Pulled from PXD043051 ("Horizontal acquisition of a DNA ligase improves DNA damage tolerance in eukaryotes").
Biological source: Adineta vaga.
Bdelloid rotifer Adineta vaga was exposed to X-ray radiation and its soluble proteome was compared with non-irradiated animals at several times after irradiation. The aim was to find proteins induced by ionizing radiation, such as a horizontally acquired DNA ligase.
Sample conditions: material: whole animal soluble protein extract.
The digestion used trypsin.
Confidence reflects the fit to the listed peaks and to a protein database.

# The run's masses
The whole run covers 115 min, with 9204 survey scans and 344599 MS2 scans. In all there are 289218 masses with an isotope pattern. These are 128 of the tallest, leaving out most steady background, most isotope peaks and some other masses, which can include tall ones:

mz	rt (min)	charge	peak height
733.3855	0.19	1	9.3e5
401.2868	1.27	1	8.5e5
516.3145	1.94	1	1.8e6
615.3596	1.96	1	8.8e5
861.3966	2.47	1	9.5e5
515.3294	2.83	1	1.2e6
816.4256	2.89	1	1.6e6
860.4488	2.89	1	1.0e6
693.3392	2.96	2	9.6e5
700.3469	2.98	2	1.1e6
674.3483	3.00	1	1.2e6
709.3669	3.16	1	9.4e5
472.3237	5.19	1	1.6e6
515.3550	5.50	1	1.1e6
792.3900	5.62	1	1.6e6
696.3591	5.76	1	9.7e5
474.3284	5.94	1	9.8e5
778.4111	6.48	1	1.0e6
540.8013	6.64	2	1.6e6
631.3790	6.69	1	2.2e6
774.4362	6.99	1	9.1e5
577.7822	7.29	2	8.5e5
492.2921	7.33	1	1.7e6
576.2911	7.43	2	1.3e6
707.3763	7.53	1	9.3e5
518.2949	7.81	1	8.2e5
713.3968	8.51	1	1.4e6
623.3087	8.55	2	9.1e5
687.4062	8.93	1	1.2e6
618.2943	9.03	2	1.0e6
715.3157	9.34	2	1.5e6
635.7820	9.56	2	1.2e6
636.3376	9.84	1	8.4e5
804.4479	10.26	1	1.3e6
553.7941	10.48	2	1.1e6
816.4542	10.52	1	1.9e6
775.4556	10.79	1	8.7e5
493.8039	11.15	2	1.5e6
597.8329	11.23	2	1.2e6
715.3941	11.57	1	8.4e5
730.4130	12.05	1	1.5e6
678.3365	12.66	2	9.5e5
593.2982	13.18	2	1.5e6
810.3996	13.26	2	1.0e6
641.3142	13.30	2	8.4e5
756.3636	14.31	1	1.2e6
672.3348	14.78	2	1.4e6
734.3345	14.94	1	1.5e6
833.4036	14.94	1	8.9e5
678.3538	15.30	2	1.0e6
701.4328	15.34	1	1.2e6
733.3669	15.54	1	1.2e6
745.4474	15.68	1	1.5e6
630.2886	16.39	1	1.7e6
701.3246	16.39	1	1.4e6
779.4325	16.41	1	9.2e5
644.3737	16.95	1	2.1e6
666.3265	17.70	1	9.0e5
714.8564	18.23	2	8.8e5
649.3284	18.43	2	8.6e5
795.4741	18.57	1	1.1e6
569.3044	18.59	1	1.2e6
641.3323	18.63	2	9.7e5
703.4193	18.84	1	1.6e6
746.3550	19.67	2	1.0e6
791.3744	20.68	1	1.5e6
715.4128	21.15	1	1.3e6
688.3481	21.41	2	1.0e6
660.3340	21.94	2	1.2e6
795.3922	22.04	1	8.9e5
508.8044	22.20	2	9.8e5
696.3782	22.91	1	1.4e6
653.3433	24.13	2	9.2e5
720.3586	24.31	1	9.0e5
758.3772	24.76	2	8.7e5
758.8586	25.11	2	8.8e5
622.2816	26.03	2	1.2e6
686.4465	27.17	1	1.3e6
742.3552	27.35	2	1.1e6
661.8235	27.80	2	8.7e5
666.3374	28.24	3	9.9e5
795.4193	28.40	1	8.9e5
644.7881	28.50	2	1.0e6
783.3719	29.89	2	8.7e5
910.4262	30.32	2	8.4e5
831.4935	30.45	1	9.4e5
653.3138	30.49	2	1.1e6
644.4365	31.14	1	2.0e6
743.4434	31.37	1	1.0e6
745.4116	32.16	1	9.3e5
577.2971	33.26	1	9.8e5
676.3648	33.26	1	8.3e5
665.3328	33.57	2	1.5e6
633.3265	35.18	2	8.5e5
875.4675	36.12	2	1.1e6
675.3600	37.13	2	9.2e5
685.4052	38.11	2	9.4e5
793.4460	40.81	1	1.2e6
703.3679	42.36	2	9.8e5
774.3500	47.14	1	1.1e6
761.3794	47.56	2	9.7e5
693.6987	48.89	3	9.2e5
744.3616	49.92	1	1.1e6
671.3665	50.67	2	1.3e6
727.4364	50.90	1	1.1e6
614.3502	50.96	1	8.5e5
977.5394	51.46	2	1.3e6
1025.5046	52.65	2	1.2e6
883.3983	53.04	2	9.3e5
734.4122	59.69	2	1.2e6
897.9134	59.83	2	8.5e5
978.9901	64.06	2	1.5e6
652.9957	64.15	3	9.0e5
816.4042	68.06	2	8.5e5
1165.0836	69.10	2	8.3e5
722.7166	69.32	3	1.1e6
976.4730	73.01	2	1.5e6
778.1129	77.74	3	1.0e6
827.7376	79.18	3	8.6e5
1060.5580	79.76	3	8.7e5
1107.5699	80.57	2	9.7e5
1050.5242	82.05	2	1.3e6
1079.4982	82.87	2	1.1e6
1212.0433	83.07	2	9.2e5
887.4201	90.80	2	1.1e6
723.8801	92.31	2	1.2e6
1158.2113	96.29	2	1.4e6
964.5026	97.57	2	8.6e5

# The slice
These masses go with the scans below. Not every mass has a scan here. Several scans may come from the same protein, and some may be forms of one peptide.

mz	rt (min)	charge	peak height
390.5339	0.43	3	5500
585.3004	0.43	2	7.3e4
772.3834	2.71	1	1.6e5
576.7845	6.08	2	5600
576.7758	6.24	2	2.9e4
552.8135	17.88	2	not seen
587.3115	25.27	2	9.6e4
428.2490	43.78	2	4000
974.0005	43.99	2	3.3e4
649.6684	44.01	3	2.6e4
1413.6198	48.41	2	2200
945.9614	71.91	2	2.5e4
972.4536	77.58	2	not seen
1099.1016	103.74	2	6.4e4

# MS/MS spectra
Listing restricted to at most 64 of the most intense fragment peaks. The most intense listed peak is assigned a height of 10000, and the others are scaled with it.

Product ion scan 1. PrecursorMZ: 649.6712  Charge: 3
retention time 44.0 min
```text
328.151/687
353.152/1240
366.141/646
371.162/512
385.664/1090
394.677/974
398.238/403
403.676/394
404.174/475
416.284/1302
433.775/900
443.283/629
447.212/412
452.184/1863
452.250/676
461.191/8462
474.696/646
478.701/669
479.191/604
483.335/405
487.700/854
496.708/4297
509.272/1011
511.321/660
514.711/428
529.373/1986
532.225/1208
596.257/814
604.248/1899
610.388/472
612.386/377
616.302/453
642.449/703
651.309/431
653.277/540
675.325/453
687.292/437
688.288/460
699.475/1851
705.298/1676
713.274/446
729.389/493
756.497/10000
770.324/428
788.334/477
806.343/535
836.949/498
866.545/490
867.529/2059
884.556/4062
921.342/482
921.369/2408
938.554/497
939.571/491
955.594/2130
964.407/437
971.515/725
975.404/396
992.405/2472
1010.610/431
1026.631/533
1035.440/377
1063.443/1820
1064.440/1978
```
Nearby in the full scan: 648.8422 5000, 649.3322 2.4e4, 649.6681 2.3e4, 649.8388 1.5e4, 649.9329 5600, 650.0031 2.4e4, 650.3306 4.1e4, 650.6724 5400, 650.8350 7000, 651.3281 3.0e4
Ion assignments: y4 = 416.284 | y5 = 529.373 | y6 = 642.449 | y7 = 699.475 | y8 = 756.497 | y9 = 884.556 | y10 = 955.594 | y11 = 1026.631 | b5 = 604.248 | b6 = 705.298 | b6²⁺ = 353.152 | b7 = 806.343 | b7²⁺ = 403.676 | b8 = 921.369 | b8²⁺ = 461.191 | b9 = 992.405 | b9²⁺ = 496.708 | b10 = 1063.443 | b10²⁺ = 532.225 | b11²⁺ = 596.257 | b13²⁺ = 653.277 | y9-NH3 = 867.529 | b3-H2O = 328.151 | b6-H2O = 687.292 | b7-H2O = 788.334 | b8-H2O²⁺ = 452.184 | b9-H2O²⁺ = 487.700 | a9 = 964.407 | b10 13C = 1064.440
Call: HAHEETTDAAQGGLLGLVK
Certainty: firm, 99%

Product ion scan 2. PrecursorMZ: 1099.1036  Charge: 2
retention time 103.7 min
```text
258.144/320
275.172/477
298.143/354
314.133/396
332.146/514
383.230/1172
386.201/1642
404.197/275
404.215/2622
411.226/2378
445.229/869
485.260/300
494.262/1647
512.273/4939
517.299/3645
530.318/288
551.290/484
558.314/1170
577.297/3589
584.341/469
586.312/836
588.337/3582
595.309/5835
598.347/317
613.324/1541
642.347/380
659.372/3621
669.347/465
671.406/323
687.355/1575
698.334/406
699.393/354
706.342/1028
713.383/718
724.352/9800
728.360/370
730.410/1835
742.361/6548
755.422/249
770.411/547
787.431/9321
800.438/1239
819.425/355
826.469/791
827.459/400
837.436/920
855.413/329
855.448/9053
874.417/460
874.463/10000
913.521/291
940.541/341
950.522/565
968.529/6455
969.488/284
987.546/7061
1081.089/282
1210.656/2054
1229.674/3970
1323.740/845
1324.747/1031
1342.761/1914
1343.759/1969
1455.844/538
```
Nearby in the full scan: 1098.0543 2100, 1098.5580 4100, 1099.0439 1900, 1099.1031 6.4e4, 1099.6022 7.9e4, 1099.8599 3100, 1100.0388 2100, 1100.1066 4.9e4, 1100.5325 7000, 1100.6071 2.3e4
Ion assignments: y2 = 275.172 | y3 = 404.215 | y4 = 517.299 | y5 = 588.337 | y6 = 659.372 | y7 = 730.410 | y8 = 787.431 | y9 = 874.463 | y10 = 987.546 | y12 = 1229.674 | y13 = 1342.761 | y14 = 1455.844 | b3 = 298.143 | b4 = 411.226 | b5 = 512.273 | b6 = 613.324 | b7 = 742.361 | b8 = 855.448 | b9 = 968.529 | b11 = 1210.656 | b12 = 1323.740 | y2-NH3 = 258.144 | y3-H2O = 386.201 | y6-NH3 = 642.347 | y7-NH3 = 713.383 | y8-NH3 = 770.411 | y13-H2O = 1324.747 | b5-H2O = 494.262 | b6-H2O = 595.309 | b7-H2O = 724.352 | b8-H2O = 837.436 | a4 = 383.230 | a9 = 940.541 | internal TTE-H2O = 314.133 | internal TTE = 332.146 | internal ITTE = 445.229 | internal ELIE = 485.260 | y13 13C = 1343.759
Call: (-17.03)-QSVITTELIEIISGAAALEQK
Certainty: firm, 99%

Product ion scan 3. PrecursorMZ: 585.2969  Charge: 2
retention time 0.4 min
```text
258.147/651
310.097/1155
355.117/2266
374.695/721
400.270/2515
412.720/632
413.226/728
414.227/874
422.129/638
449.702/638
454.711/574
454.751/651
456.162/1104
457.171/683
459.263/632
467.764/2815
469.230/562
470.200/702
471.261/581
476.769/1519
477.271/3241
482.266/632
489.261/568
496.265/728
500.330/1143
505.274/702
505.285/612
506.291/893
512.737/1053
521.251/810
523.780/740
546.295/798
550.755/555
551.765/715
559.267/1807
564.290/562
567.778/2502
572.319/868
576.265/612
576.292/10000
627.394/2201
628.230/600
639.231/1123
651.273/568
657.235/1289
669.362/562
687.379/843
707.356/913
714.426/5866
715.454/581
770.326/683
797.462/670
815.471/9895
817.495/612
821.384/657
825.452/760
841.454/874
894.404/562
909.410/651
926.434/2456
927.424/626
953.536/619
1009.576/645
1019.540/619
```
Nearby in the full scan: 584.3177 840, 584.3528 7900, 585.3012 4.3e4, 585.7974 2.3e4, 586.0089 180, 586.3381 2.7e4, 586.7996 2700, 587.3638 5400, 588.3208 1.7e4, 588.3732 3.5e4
Ion assignments: y3 = 400.270 | y5 = 627.394 | y6 = 714.426 | y7 = 815.471 | y8²⁺ = 476.769 | y9²⁺ = 505.285 | b3 = 355.117 | b4 = 456.162 | b6 = 657.235 | b7 = 770.326 | b8 = 926.434 | y7-H2O = 797.462 | y8-H2O²⁺ = 467.764 | b6-H2O = 639.231 | b8-NH3 = 909.410 | b8-H2O²⁺ = 454.711 | prec-H2O²⁺ = 576.292
Call: C(+57.02)GHTSNLRPK
Certainty: firm, 99%

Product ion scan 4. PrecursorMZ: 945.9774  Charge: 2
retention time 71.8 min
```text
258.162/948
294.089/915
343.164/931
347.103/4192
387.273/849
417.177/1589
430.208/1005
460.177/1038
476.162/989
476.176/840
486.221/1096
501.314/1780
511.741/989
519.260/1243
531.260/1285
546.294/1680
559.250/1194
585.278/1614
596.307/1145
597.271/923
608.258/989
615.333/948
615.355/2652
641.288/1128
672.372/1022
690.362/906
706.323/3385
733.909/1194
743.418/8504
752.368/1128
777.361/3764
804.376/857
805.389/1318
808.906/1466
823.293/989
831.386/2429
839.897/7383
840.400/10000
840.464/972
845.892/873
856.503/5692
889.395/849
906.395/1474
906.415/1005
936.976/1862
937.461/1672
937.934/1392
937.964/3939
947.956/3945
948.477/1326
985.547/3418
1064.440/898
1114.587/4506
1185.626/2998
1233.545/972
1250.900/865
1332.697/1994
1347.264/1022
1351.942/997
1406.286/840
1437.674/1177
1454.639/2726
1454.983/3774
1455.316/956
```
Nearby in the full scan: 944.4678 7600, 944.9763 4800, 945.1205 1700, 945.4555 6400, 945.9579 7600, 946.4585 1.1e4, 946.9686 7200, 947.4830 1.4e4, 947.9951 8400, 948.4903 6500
Ion assignments: y3 = 387.273 | y4 = 501.314 | y5 = 615.355 | y6 = 743.418 | y7 = 856.503 | y8 = 985.547 | y9 = 1114.587 | y10 = 1185.626 | y11 = 1332.697 | b6 = 777.361 | b7 = 906.415 | b7-NH3 = 889.395 | prec-H2O²⁺ = 936.976 | prec-NH3²⁺ = 937.461
Call: IC(+57.02)REFAEELQNNLVR
Certainty: firm, 99%

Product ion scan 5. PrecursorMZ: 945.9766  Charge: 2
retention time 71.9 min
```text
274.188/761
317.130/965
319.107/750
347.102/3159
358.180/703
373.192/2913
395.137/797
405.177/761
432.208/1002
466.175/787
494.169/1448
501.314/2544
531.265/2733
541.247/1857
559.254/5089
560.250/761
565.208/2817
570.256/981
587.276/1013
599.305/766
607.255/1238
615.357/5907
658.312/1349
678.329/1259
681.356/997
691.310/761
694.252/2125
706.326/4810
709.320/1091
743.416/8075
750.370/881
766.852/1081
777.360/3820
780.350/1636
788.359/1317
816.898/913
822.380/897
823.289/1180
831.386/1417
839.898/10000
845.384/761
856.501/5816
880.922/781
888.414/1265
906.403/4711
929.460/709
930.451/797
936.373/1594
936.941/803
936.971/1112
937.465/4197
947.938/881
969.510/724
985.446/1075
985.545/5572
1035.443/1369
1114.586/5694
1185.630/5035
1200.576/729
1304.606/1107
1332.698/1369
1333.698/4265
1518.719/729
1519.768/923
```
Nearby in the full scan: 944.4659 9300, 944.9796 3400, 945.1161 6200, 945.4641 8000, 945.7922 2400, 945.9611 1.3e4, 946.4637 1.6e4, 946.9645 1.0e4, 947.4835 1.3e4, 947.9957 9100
The same precursor as scan 4 and at about the same time. Shared peaks include that scan's y4, y5, y6, y7, y8, y9, y10 and y11.
Ion assignments: y2 = 274.188 | y4 = 501.314 | y5 = 615.357 | y6 = 743.416 | y7 = 856.501 | y8 = 985.545 | y9 = 1114.586 | y10 = 1185.630 | y11 = 1332.698 | b5 = 706.326 | b6 = 777.360 | b7 = 906.403 | b8 = 1035.443 | y14-NH3²⁺ = 880.922 | b4-H2O = 541.247 | b7-H2O = 888.414 | prec-H2O²⁺ = 936.971 | prec-NH3²⁺ = 937.465
Call: IC(+57.02)REFAEELQNNLVR
Certainty: firm, 99%

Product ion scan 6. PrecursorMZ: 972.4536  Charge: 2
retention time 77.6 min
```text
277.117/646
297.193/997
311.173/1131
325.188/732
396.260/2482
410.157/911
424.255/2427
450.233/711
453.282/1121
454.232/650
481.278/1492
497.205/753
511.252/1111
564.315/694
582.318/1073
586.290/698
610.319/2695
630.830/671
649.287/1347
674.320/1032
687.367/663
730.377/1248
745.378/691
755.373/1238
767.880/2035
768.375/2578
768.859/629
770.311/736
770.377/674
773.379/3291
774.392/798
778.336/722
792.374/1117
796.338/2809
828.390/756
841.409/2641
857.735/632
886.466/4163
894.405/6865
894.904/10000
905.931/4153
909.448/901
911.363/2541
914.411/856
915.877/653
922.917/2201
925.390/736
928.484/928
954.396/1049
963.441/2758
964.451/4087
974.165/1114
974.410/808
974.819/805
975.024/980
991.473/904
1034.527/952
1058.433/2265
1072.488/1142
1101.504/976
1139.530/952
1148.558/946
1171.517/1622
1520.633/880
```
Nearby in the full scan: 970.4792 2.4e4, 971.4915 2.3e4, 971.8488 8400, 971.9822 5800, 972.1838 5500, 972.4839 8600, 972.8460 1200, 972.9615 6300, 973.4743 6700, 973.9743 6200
Ion assignments: y3 = 410.157 | y6 = 796.338 | y7 = 911.363 | y8 = 1058.433 | y9 = 1171.517 | y12 = 1520.633 | y15²⁺ = 894.405 | y16²⁺ = 922.917 | b4 = 311.173 | b5 = 424.255 | b6 = 481.278 | b7 = 610.319 | b8 = 773.379 | b9 = 886.466 | b11 = 1148.558 | b14²⁺ = 767.880 | b15²⁺ = 841.409 | b16²⁺ = 905.931 | y16-NH3²⁺ = 914.411 | b8-H2O = 755.373 | a5 = 396.260 | a6 = 453.282 | prec-H2O²⁺ = 963.441 | internal EF = 277.117 | internal GPGL = 325.188 | internal PGLGE = 454.232 | b14²⁺ 13C = 768.375 | y15²⁺ 13C = 894.904
Call: VGPGLGEYIFDKEEFED
Certainty: firm, 99%

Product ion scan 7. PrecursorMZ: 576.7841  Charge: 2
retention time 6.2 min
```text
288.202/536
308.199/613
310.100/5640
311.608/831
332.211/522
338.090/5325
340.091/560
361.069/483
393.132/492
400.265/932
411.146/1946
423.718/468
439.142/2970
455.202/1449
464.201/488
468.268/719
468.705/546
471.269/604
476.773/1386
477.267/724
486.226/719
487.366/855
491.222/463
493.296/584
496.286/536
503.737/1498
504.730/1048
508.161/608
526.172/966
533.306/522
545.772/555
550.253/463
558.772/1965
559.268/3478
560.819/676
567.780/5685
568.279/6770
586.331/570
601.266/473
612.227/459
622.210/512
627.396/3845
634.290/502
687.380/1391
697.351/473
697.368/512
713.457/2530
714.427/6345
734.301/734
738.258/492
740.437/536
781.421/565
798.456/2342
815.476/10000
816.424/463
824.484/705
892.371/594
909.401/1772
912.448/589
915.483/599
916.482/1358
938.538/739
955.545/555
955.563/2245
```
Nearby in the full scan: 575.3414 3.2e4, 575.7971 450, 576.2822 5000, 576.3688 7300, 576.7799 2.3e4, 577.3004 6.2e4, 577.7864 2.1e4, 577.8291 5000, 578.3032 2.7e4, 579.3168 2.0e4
Against scan 3, the neutral mass is about 17.03 Da lighter. Shared peaks include that scan's y3, y5, y6, y7 and y8²⁺. Moved by the same mass: scan 3's b3 to 338.090, b4 to 439.142, b8 to 909.401.
Ion assignments: y3 = 400.265 | y5 = 627.396 | y6 = 714.427 | y7 = 815.476 | y8²⁺ = 476.773 | b3 = 338.090 | b4 = 439.142 | b5 = 526.172 | b8 = 909.401 | b8²⁺ = 455.202 | b9²⁺ = 503.737 | y7-NH3 = 798.456 | b5-H2O = 508.161 | b6-H2O = 622.210 | b6-H2O²⁺ = 311.608 | b8-NH3 = 892.371 | a3 = 310.100 | a4 = 411.146 | prec-H2O²⁺ = 567.780 | prec-NH3²⁺ = 568.279 | internal SNLR = 471.269
Call: C(+39.99)GHTSNLRPK
Certainty: fair, 75%

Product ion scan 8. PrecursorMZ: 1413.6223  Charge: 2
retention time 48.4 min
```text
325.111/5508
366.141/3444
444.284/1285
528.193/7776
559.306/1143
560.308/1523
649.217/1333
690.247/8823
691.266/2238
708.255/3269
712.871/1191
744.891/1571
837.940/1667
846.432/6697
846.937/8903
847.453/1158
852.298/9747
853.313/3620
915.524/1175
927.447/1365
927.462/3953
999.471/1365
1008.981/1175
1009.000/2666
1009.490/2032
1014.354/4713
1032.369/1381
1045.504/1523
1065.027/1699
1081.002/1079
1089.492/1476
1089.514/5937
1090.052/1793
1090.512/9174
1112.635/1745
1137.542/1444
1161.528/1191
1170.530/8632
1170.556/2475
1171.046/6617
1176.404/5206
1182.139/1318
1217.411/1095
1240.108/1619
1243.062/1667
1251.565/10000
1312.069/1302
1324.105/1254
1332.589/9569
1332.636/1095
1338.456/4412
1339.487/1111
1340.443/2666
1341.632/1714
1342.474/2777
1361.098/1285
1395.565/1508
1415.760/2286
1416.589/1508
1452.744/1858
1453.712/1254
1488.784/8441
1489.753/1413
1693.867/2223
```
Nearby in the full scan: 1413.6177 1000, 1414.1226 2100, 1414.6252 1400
Ion assignments: nothing assigned
Call: unknown

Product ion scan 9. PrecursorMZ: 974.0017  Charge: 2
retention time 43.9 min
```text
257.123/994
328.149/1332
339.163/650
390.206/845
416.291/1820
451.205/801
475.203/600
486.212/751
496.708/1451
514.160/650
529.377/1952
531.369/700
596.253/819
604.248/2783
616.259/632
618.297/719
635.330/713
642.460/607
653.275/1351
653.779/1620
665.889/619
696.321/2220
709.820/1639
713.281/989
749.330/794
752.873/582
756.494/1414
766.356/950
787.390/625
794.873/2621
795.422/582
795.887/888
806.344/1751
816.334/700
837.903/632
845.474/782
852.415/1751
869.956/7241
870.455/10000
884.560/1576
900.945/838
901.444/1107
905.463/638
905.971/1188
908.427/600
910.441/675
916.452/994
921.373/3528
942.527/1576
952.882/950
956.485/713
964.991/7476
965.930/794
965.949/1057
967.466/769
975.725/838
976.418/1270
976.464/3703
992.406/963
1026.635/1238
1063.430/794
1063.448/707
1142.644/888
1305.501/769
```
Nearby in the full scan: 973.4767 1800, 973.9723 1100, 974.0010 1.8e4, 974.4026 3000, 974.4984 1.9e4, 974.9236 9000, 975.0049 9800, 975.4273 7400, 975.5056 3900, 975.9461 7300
The same neutral mass as scan 1, at another charge and at about the same time. Shared peaks include that scan's b11²⁺, b13²⁺, y4, y5, y6, y8, y9 and y11.
Ion assignments: y4 = 416.291 | y5 = 529.377 | y6 = 642.460 | y8 = 756.494 | y9 = 884.560 | y11 = 1026.635 | y17²⁺ = 869.956 | y18²⁺ = 905.463 | b4 = 475.203 | b5 = 604.248 | b7 = 806.344 | b8 = 921.373 | b9 = 992.406 | b9²⁺ = 496.708 | b10 = 1063.448 | b11²⁺ = 596.253 | b13²⁺ = 653.275 | b14²⁺ = 709.820 | b15²⁺ = 766.356 | b16²⁺ = 794.873 | b18²⁺ = 900.945 | b3-H2O = 328.149 | b12-NH3²⁺ = 616.259 | prec-H2O²⁺ = 964.991 | internal AQG = 257.123 | b13²⁺ 13C = 653.779 | y17²⁺ 13C = 870.455 | b18²⁺ 13C = 901.444 | y18²⁺ 13C = 905.971
Call: HAHEETTDAAQGGLLGLVK
Certainty: firm, 99%

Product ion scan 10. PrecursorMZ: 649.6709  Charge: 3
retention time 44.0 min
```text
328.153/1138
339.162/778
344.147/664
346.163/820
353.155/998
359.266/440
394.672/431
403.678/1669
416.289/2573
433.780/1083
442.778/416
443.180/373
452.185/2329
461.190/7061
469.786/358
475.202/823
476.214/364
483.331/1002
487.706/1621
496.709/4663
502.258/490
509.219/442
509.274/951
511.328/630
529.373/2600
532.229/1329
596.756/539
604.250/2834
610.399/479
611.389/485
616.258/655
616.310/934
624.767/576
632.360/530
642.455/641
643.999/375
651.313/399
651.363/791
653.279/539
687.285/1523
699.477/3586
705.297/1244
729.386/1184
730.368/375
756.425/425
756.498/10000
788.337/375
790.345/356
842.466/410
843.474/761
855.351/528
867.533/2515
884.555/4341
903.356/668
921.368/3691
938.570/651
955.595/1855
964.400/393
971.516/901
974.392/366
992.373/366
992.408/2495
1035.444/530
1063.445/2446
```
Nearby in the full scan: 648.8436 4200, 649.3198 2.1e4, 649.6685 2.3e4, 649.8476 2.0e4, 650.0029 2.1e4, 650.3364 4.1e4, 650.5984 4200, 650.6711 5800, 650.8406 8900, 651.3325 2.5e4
The same precursor as scan 1 and at about the same time. Shared peaks include scan 1's b13²⁺, y4, y5, y6, y7, y8, y9 and y10.
Ion assignments: y3 = 359.266 | y4 = 416.289 | y5 = 529.373 | y6 = 642.455 | y7 = 699.477 | y8 = 756.498 | y9 = 884.555 | y9²⁺ = 442.778 | y10 = 955.595 | b3 = 346.163 | b4 = 475.202 | b5 = 604.250 | b6 = 705.297 | b6²⁺ = 353.155 | b7²⁺ = 403.678 | b8 = 921.368 | b8²⁺ = 461.190 | b9 = 992.408 | b9²⁺ = 496.709 | b10 = 1063.445 | b10²⁺ = 532.229 | b12²⁺ = 624.767 | b13²⁺ = 653.279 | y9-NH3 = 867.533 | y10-NH3 = 938.570 | y10-NH3²⁺ = 469.786 | b3-H2O = 328.153 | b6-H2O = 687.285 | b6-H2O²⁺ = 344.147 | b7-H2O = 788.337 | b7-H2O²⁺ = 394.672 | b8-H2O = 903.356 | b8-H2O²⁺ = 452.185 | b9-H2O = 974.392 | b9-H2O²⁺ = 487.706 | b12-NH3²⁺ = 616.258 | prec-NH3³⁺ = 643.999
Call: HAHEETTDAAQGGLLGLVK
Certainty: firm, 99%

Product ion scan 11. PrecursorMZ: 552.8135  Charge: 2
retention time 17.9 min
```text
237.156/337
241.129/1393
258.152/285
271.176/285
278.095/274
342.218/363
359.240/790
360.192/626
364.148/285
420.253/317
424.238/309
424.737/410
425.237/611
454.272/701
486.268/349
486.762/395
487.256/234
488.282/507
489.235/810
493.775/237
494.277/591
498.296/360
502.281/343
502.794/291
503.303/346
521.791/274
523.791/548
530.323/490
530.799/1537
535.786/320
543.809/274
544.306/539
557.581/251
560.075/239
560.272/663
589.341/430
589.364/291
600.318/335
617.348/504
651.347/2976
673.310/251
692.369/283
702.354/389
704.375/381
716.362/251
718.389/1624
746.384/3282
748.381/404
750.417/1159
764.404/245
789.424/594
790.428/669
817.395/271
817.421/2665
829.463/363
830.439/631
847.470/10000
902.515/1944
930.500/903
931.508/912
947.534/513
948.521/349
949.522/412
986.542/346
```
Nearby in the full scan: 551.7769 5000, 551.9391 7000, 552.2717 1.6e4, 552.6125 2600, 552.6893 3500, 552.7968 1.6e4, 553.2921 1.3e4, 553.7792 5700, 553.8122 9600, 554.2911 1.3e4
Ion assignments: y3 = 359.240 | y4 = 488.282 | y5 = 651.347 | y6 = 750.417 | y7 = 847.470 | y7²⁺ = 424.238 | y8²⁺ = 502.281 | b2 = 258.152 | b4 = 454.272 | b5 = 617.348 | b6 = 746.384 | b7 = 817.421 | b8 = 930.500 | y2-NH3 = 271.176 | y3-NH3 = 342.218 | y7-H2O = 829.463 | y7-NH3 = 830.439 | y8-NH3 = 986.542 | y8-NH3²⁺ = 493.775 | b2-NH3 = 241.129 | b5-NH3 = 600.318 | a6 = 718.389 | a7 = 789.424 | a8 = 902.515 | prec-H2O²⁺ = 543.809 | prec-NH3²⁺ = 544.306 | internal PVY = 360.192 | internal YEA = 364.148 | internal PVYE = 489.235 | internal PVYEA = 560.272 | b8 13C = 931.508
Call: TRPVYEAIR
Certainty: firm, 99%

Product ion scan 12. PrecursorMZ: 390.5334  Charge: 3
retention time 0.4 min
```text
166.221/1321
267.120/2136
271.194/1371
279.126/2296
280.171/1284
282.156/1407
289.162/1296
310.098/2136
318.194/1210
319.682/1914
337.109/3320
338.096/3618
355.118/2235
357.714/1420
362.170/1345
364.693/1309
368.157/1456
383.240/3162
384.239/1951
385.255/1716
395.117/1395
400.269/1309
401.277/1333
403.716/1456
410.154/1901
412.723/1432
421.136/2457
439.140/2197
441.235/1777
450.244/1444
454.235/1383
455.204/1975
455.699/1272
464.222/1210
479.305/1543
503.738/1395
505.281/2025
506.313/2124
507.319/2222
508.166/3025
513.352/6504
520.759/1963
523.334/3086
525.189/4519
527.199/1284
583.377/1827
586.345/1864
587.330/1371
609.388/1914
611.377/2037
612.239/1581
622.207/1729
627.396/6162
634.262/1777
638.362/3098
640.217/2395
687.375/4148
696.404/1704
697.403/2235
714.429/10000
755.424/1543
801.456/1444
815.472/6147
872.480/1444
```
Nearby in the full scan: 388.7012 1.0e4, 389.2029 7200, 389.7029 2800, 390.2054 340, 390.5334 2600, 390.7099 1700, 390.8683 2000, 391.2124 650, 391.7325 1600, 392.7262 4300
Same neutral mass as scan 3, at another charge and at about the same time. Recurring here: that scan's b3, y3, y5, y6, y7 and y9²⁺.
Ion assignments: y3 = 400.269 | y4 = 513.352 | y5 = 627.396 | y6 = 714.429 | y6²⁺ = 357.714 | y7 = 815.472 | y9²⁺ = 505.281 | b3 = 355.118 | y3-NH3 = 383.240 | y6-H2O = 696.404 | y6-NH3 = 697.403 | b3-H2O = 337.109 | b5-H2O = 525.189 | b6-NH3 = 640.217 | b8-NH3²⁺ = 455.204 | b9-NH3²⁺ = 503.738 | internal NLR = 384.239
Call: C(+57.02)GHTSNLRPK
Certainty: firm, 99%

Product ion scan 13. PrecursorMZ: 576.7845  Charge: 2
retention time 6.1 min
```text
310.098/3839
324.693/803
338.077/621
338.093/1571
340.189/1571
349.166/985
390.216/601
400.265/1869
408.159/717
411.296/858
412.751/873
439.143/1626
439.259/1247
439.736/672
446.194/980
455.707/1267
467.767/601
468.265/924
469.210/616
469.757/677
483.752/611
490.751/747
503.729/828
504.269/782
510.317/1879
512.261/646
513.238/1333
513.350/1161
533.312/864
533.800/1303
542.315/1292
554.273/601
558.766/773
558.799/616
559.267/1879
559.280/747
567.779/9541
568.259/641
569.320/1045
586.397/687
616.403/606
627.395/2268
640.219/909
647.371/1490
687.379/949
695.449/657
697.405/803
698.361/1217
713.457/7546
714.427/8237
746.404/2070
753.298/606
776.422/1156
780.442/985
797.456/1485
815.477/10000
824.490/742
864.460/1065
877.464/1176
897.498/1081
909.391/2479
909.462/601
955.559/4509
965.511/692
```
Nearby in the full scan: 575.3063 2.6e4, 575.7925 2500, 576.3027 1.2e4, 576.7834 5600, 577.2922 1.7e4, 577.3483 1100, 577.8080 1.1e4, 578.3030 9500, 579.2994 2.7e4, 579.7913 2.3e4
Relative to scan 12, this peptide measures about 17.02 Da lighter. Recurring here: scan 12's y3, y4, y5, y6 and y7. Shifted by that mass: scan 12's b3 to 338.093.
Ion assignments: y3 = 400.265 | y4 = 513.350 | y5 = 627.395 | y6 = 714.427 | y7 = 815.477 | b3 = 338.093 | b4 = 439.143 | b6 = 640.219 | b7 = 753.298 | b8 = 909.391 | b9²⁺ = 503.729 | y6-NH3 = 697.405 | y7-H2O = 797.456 | y8-H2O²⁺ = 467.767 | y8-NH3²⁺ = 468.265 | b8-H2O²⁺ = 446.194 | a3 = 310.098 | prec-H2O²⁺ = 567.779
Call: C(+39.99)GHTSNLRPK
Certainty: fair, 70%

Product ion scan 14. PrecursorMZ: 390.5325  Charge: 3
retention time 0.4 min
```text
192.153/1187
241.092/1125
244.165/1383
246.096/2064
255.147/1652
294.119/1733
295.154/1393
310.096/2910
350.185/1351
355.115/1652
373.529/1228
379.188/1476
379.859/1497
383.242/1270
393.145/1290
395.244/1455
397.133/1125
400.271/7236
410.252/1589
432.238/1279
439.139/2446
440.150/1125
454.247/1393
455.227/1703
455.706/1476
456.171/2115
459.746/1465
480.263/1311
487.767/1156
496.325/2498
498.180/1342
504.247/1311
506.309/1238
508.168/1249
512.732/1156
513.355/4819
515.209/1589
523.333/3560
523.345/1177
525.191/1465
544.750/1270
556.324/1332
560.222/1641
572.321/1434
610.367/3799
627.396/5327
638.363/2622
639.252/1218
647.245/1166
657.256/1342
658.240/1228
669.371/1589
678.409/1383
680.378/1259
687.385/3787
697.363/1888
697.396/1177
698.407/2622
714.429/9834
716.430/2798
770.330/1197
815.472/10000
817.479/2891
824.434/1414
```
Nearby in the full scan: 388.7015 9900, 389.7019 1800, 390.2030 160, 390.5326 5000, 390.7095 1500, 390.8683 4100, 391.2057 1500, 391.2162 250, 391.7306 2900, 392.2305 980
The same precursor as scan 12 and at about the same time. Shared peaks include scan 12's b3, y3, y4, y5, y6 and y7.
Ion assignments: y2 = 244.165 | y3 = 400.271 | y4 = 513.355 | y5 = 627.396 | y6 = 714.429 | y7 = 815.472 | b3 = 355.115 | b4 = 456.171 | b7 = 770.330 | y3-NH3 = 383.242 | y4-NH3 = 496.325 | y5-NH3 = 610.367 | y6-NH3 = 697.396 | b5-H2O = 525.191
Call: C(+57.02)GHTSNLRPK
Certainty: firm, 99%

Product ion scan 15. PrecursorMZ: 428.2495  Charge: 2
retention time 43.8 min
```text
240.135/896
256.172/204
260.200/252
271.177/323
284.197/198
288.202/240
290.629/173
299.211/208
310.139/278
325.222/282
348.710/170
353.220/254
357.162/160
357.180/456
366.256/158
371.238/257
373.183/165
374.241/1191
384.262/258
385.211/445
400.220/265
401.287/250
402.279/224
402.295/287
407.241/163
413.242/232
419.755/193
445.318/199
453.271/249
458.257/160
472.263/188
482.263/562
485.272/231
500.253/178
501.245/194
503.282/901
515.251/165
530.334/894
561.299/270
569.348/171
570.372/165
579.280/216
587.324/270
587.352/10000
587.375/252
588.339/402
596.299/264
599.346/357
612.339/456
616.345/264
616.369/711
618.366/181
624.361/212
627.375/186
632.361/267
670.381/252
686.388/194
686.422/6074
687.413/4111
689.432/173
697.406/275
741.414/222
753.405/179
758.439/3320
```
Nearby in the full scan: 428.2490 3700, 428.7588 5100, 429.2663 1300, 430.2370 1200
Ion assignments: y2 = 260.200 | y3 = 374.241 | y4 = 503.282 | y5 = 616.369 | y6 = 687.413 | y7 = 758.439 | b3 = 240.135 | b4 = 353.220 | b5 = 482.263 | b6 = 596.299 | y4-H2O = 485.272 | y5-NH3 = 599.346 | y6-NH3 = 670.381 | y7-NH3 = 741.414 | b6-NH3 = 579.280 | a4 = 325.222 | internal LEN = 357.180 | internal AALE = 385.211
Call: PAALENLK
Certainty: firm, 99%

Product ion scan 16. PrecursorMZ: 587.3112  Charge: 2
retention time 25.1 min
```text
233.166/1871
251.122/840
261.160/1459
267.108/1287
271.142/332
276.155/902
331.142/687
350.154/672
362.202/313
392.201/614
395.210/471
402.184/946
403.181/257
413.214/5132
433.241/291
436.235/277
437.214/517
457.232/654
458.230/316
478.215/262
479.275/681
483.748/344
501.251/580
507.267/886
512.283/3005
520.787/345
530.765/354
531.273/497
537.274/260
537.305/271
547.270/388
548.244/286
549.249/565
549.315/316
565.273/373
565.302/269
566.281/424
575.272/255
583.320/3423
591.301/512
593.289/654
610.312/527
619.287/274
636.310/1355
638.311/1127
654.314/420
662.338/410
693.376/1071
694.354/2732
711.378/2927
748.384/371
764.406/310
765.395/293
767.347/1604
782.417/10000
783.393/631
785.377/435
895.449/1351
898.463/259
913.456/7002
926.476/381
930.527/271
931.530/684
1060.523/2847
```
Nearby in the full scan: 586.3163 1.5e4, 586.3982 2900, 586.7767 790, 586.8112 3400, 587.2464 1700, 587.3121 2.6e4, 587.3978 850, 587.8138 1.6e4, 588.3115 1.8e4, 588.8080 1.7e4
Ion assignments: y2 = 276.155 | y3 = 413.214 | y4 = 512.283 | y5 = 583.320 | y6 = 711.378 | y7 = 782.417 | y8 = 913.456 | y8²⁺ = 457.232 | y9 = 1060.523 | y9²⁺ = 530.765 | b2 = 261.160 | b3 = 392.201 | b5 = 591.301 | b6 = 662.338 | b8 = 898.463 | y6-NH3 = 694.354 | y7-H2O = 764.406 | y7-NH3 = 765.395 | y8-H2O = 895.449 | a2 = 233.166 | internal HE = 267.108 | internal AQA = 271.142 | internal MAQ = 331.142 | internal FMA = 350.154 | internal AVHE = 437.214 | internal FMAQ = 478.215
Call: LFMAQAVHEK
Certainty: firm, 99%

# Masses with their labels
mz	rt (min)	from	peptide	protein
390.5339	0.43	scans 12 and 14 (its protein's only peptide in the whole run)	C(+57.02)GHTSNLRPK	Ubiquitin-ribosomal protein eL40 fusion protein (A0A813UL46) (rests on one peptide)
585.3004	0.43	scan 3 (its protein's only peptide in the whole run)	C(+57.02)GHTSNLRPK	Ubiquitin-ribosomal protein eL40 fusion protein (A0A813UL46) (rests on one peptide)
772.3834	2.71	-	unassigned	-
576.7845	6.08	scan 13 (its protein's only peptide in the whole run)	C(+39.99)GHTSNLRPK (uncertain)	Ubiquitin-ribosomal protein eL40 fusion protein (A0A813UL46), if the peptide is right (rests on one peptide)
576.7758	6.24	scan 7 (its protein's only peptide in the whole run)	C(+39.99)GHTSNLRPK (uncertain)	Ubiquitin-ribosomal protein eL40 fusion protein (A0A813UL46), if the peptide is right (rests on one peptide)
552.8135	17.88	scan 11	TRPVYEAIR	Histidine ammonia-lyase (A0A813YP33)
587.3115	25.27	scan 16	LFMAQAVHEK	MPN domain-containing protein (A0A818V788)
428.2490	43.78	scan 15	PAALENLK	a variant or close relative of MPN domain-containing protein (A0A818V788)
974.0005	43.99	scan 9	HAHEETTDAAQGGLLGLVK	MPN domain-containing protein (A0A818V788)
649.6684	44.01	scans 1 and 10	HAHEETTDAAQGGLLGLVK	MPN domain-containing protein (A0A818V788)
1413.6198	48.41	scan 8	unassigned	-
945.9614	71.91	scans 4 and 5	IC(+57.02)REFAEELQNNLVR	Histidine ammonia-lyase (A0A813YP33)
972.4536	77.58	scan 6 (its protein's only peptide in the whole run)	VGPGLGEYIFDKEEFED	Ferritin (A0A815CRQ3) (rests on one peptide)
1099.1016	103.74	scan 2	(-17.03)-QSVITTELIEIISGAAALEQK	a variant or close relative of ATP synthase subunit gamma, mitochondrial (A0A815VB09)

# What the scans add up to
- Scans 1, 9, 10, 15 and 16: 3 peptides of MPN domain-containing protein (BJG266_LOCUS6521, A0A818V788, Adineta steineri) or of its close relatives.
- Scans 4, 5 and 11: 2 peptides of Histidine ammonia-lyase (BJG266_LOCUS9727, A0A813YP33, Adineta steineri). These scans cover residues 96-110 and 515-523 of its 582 residues.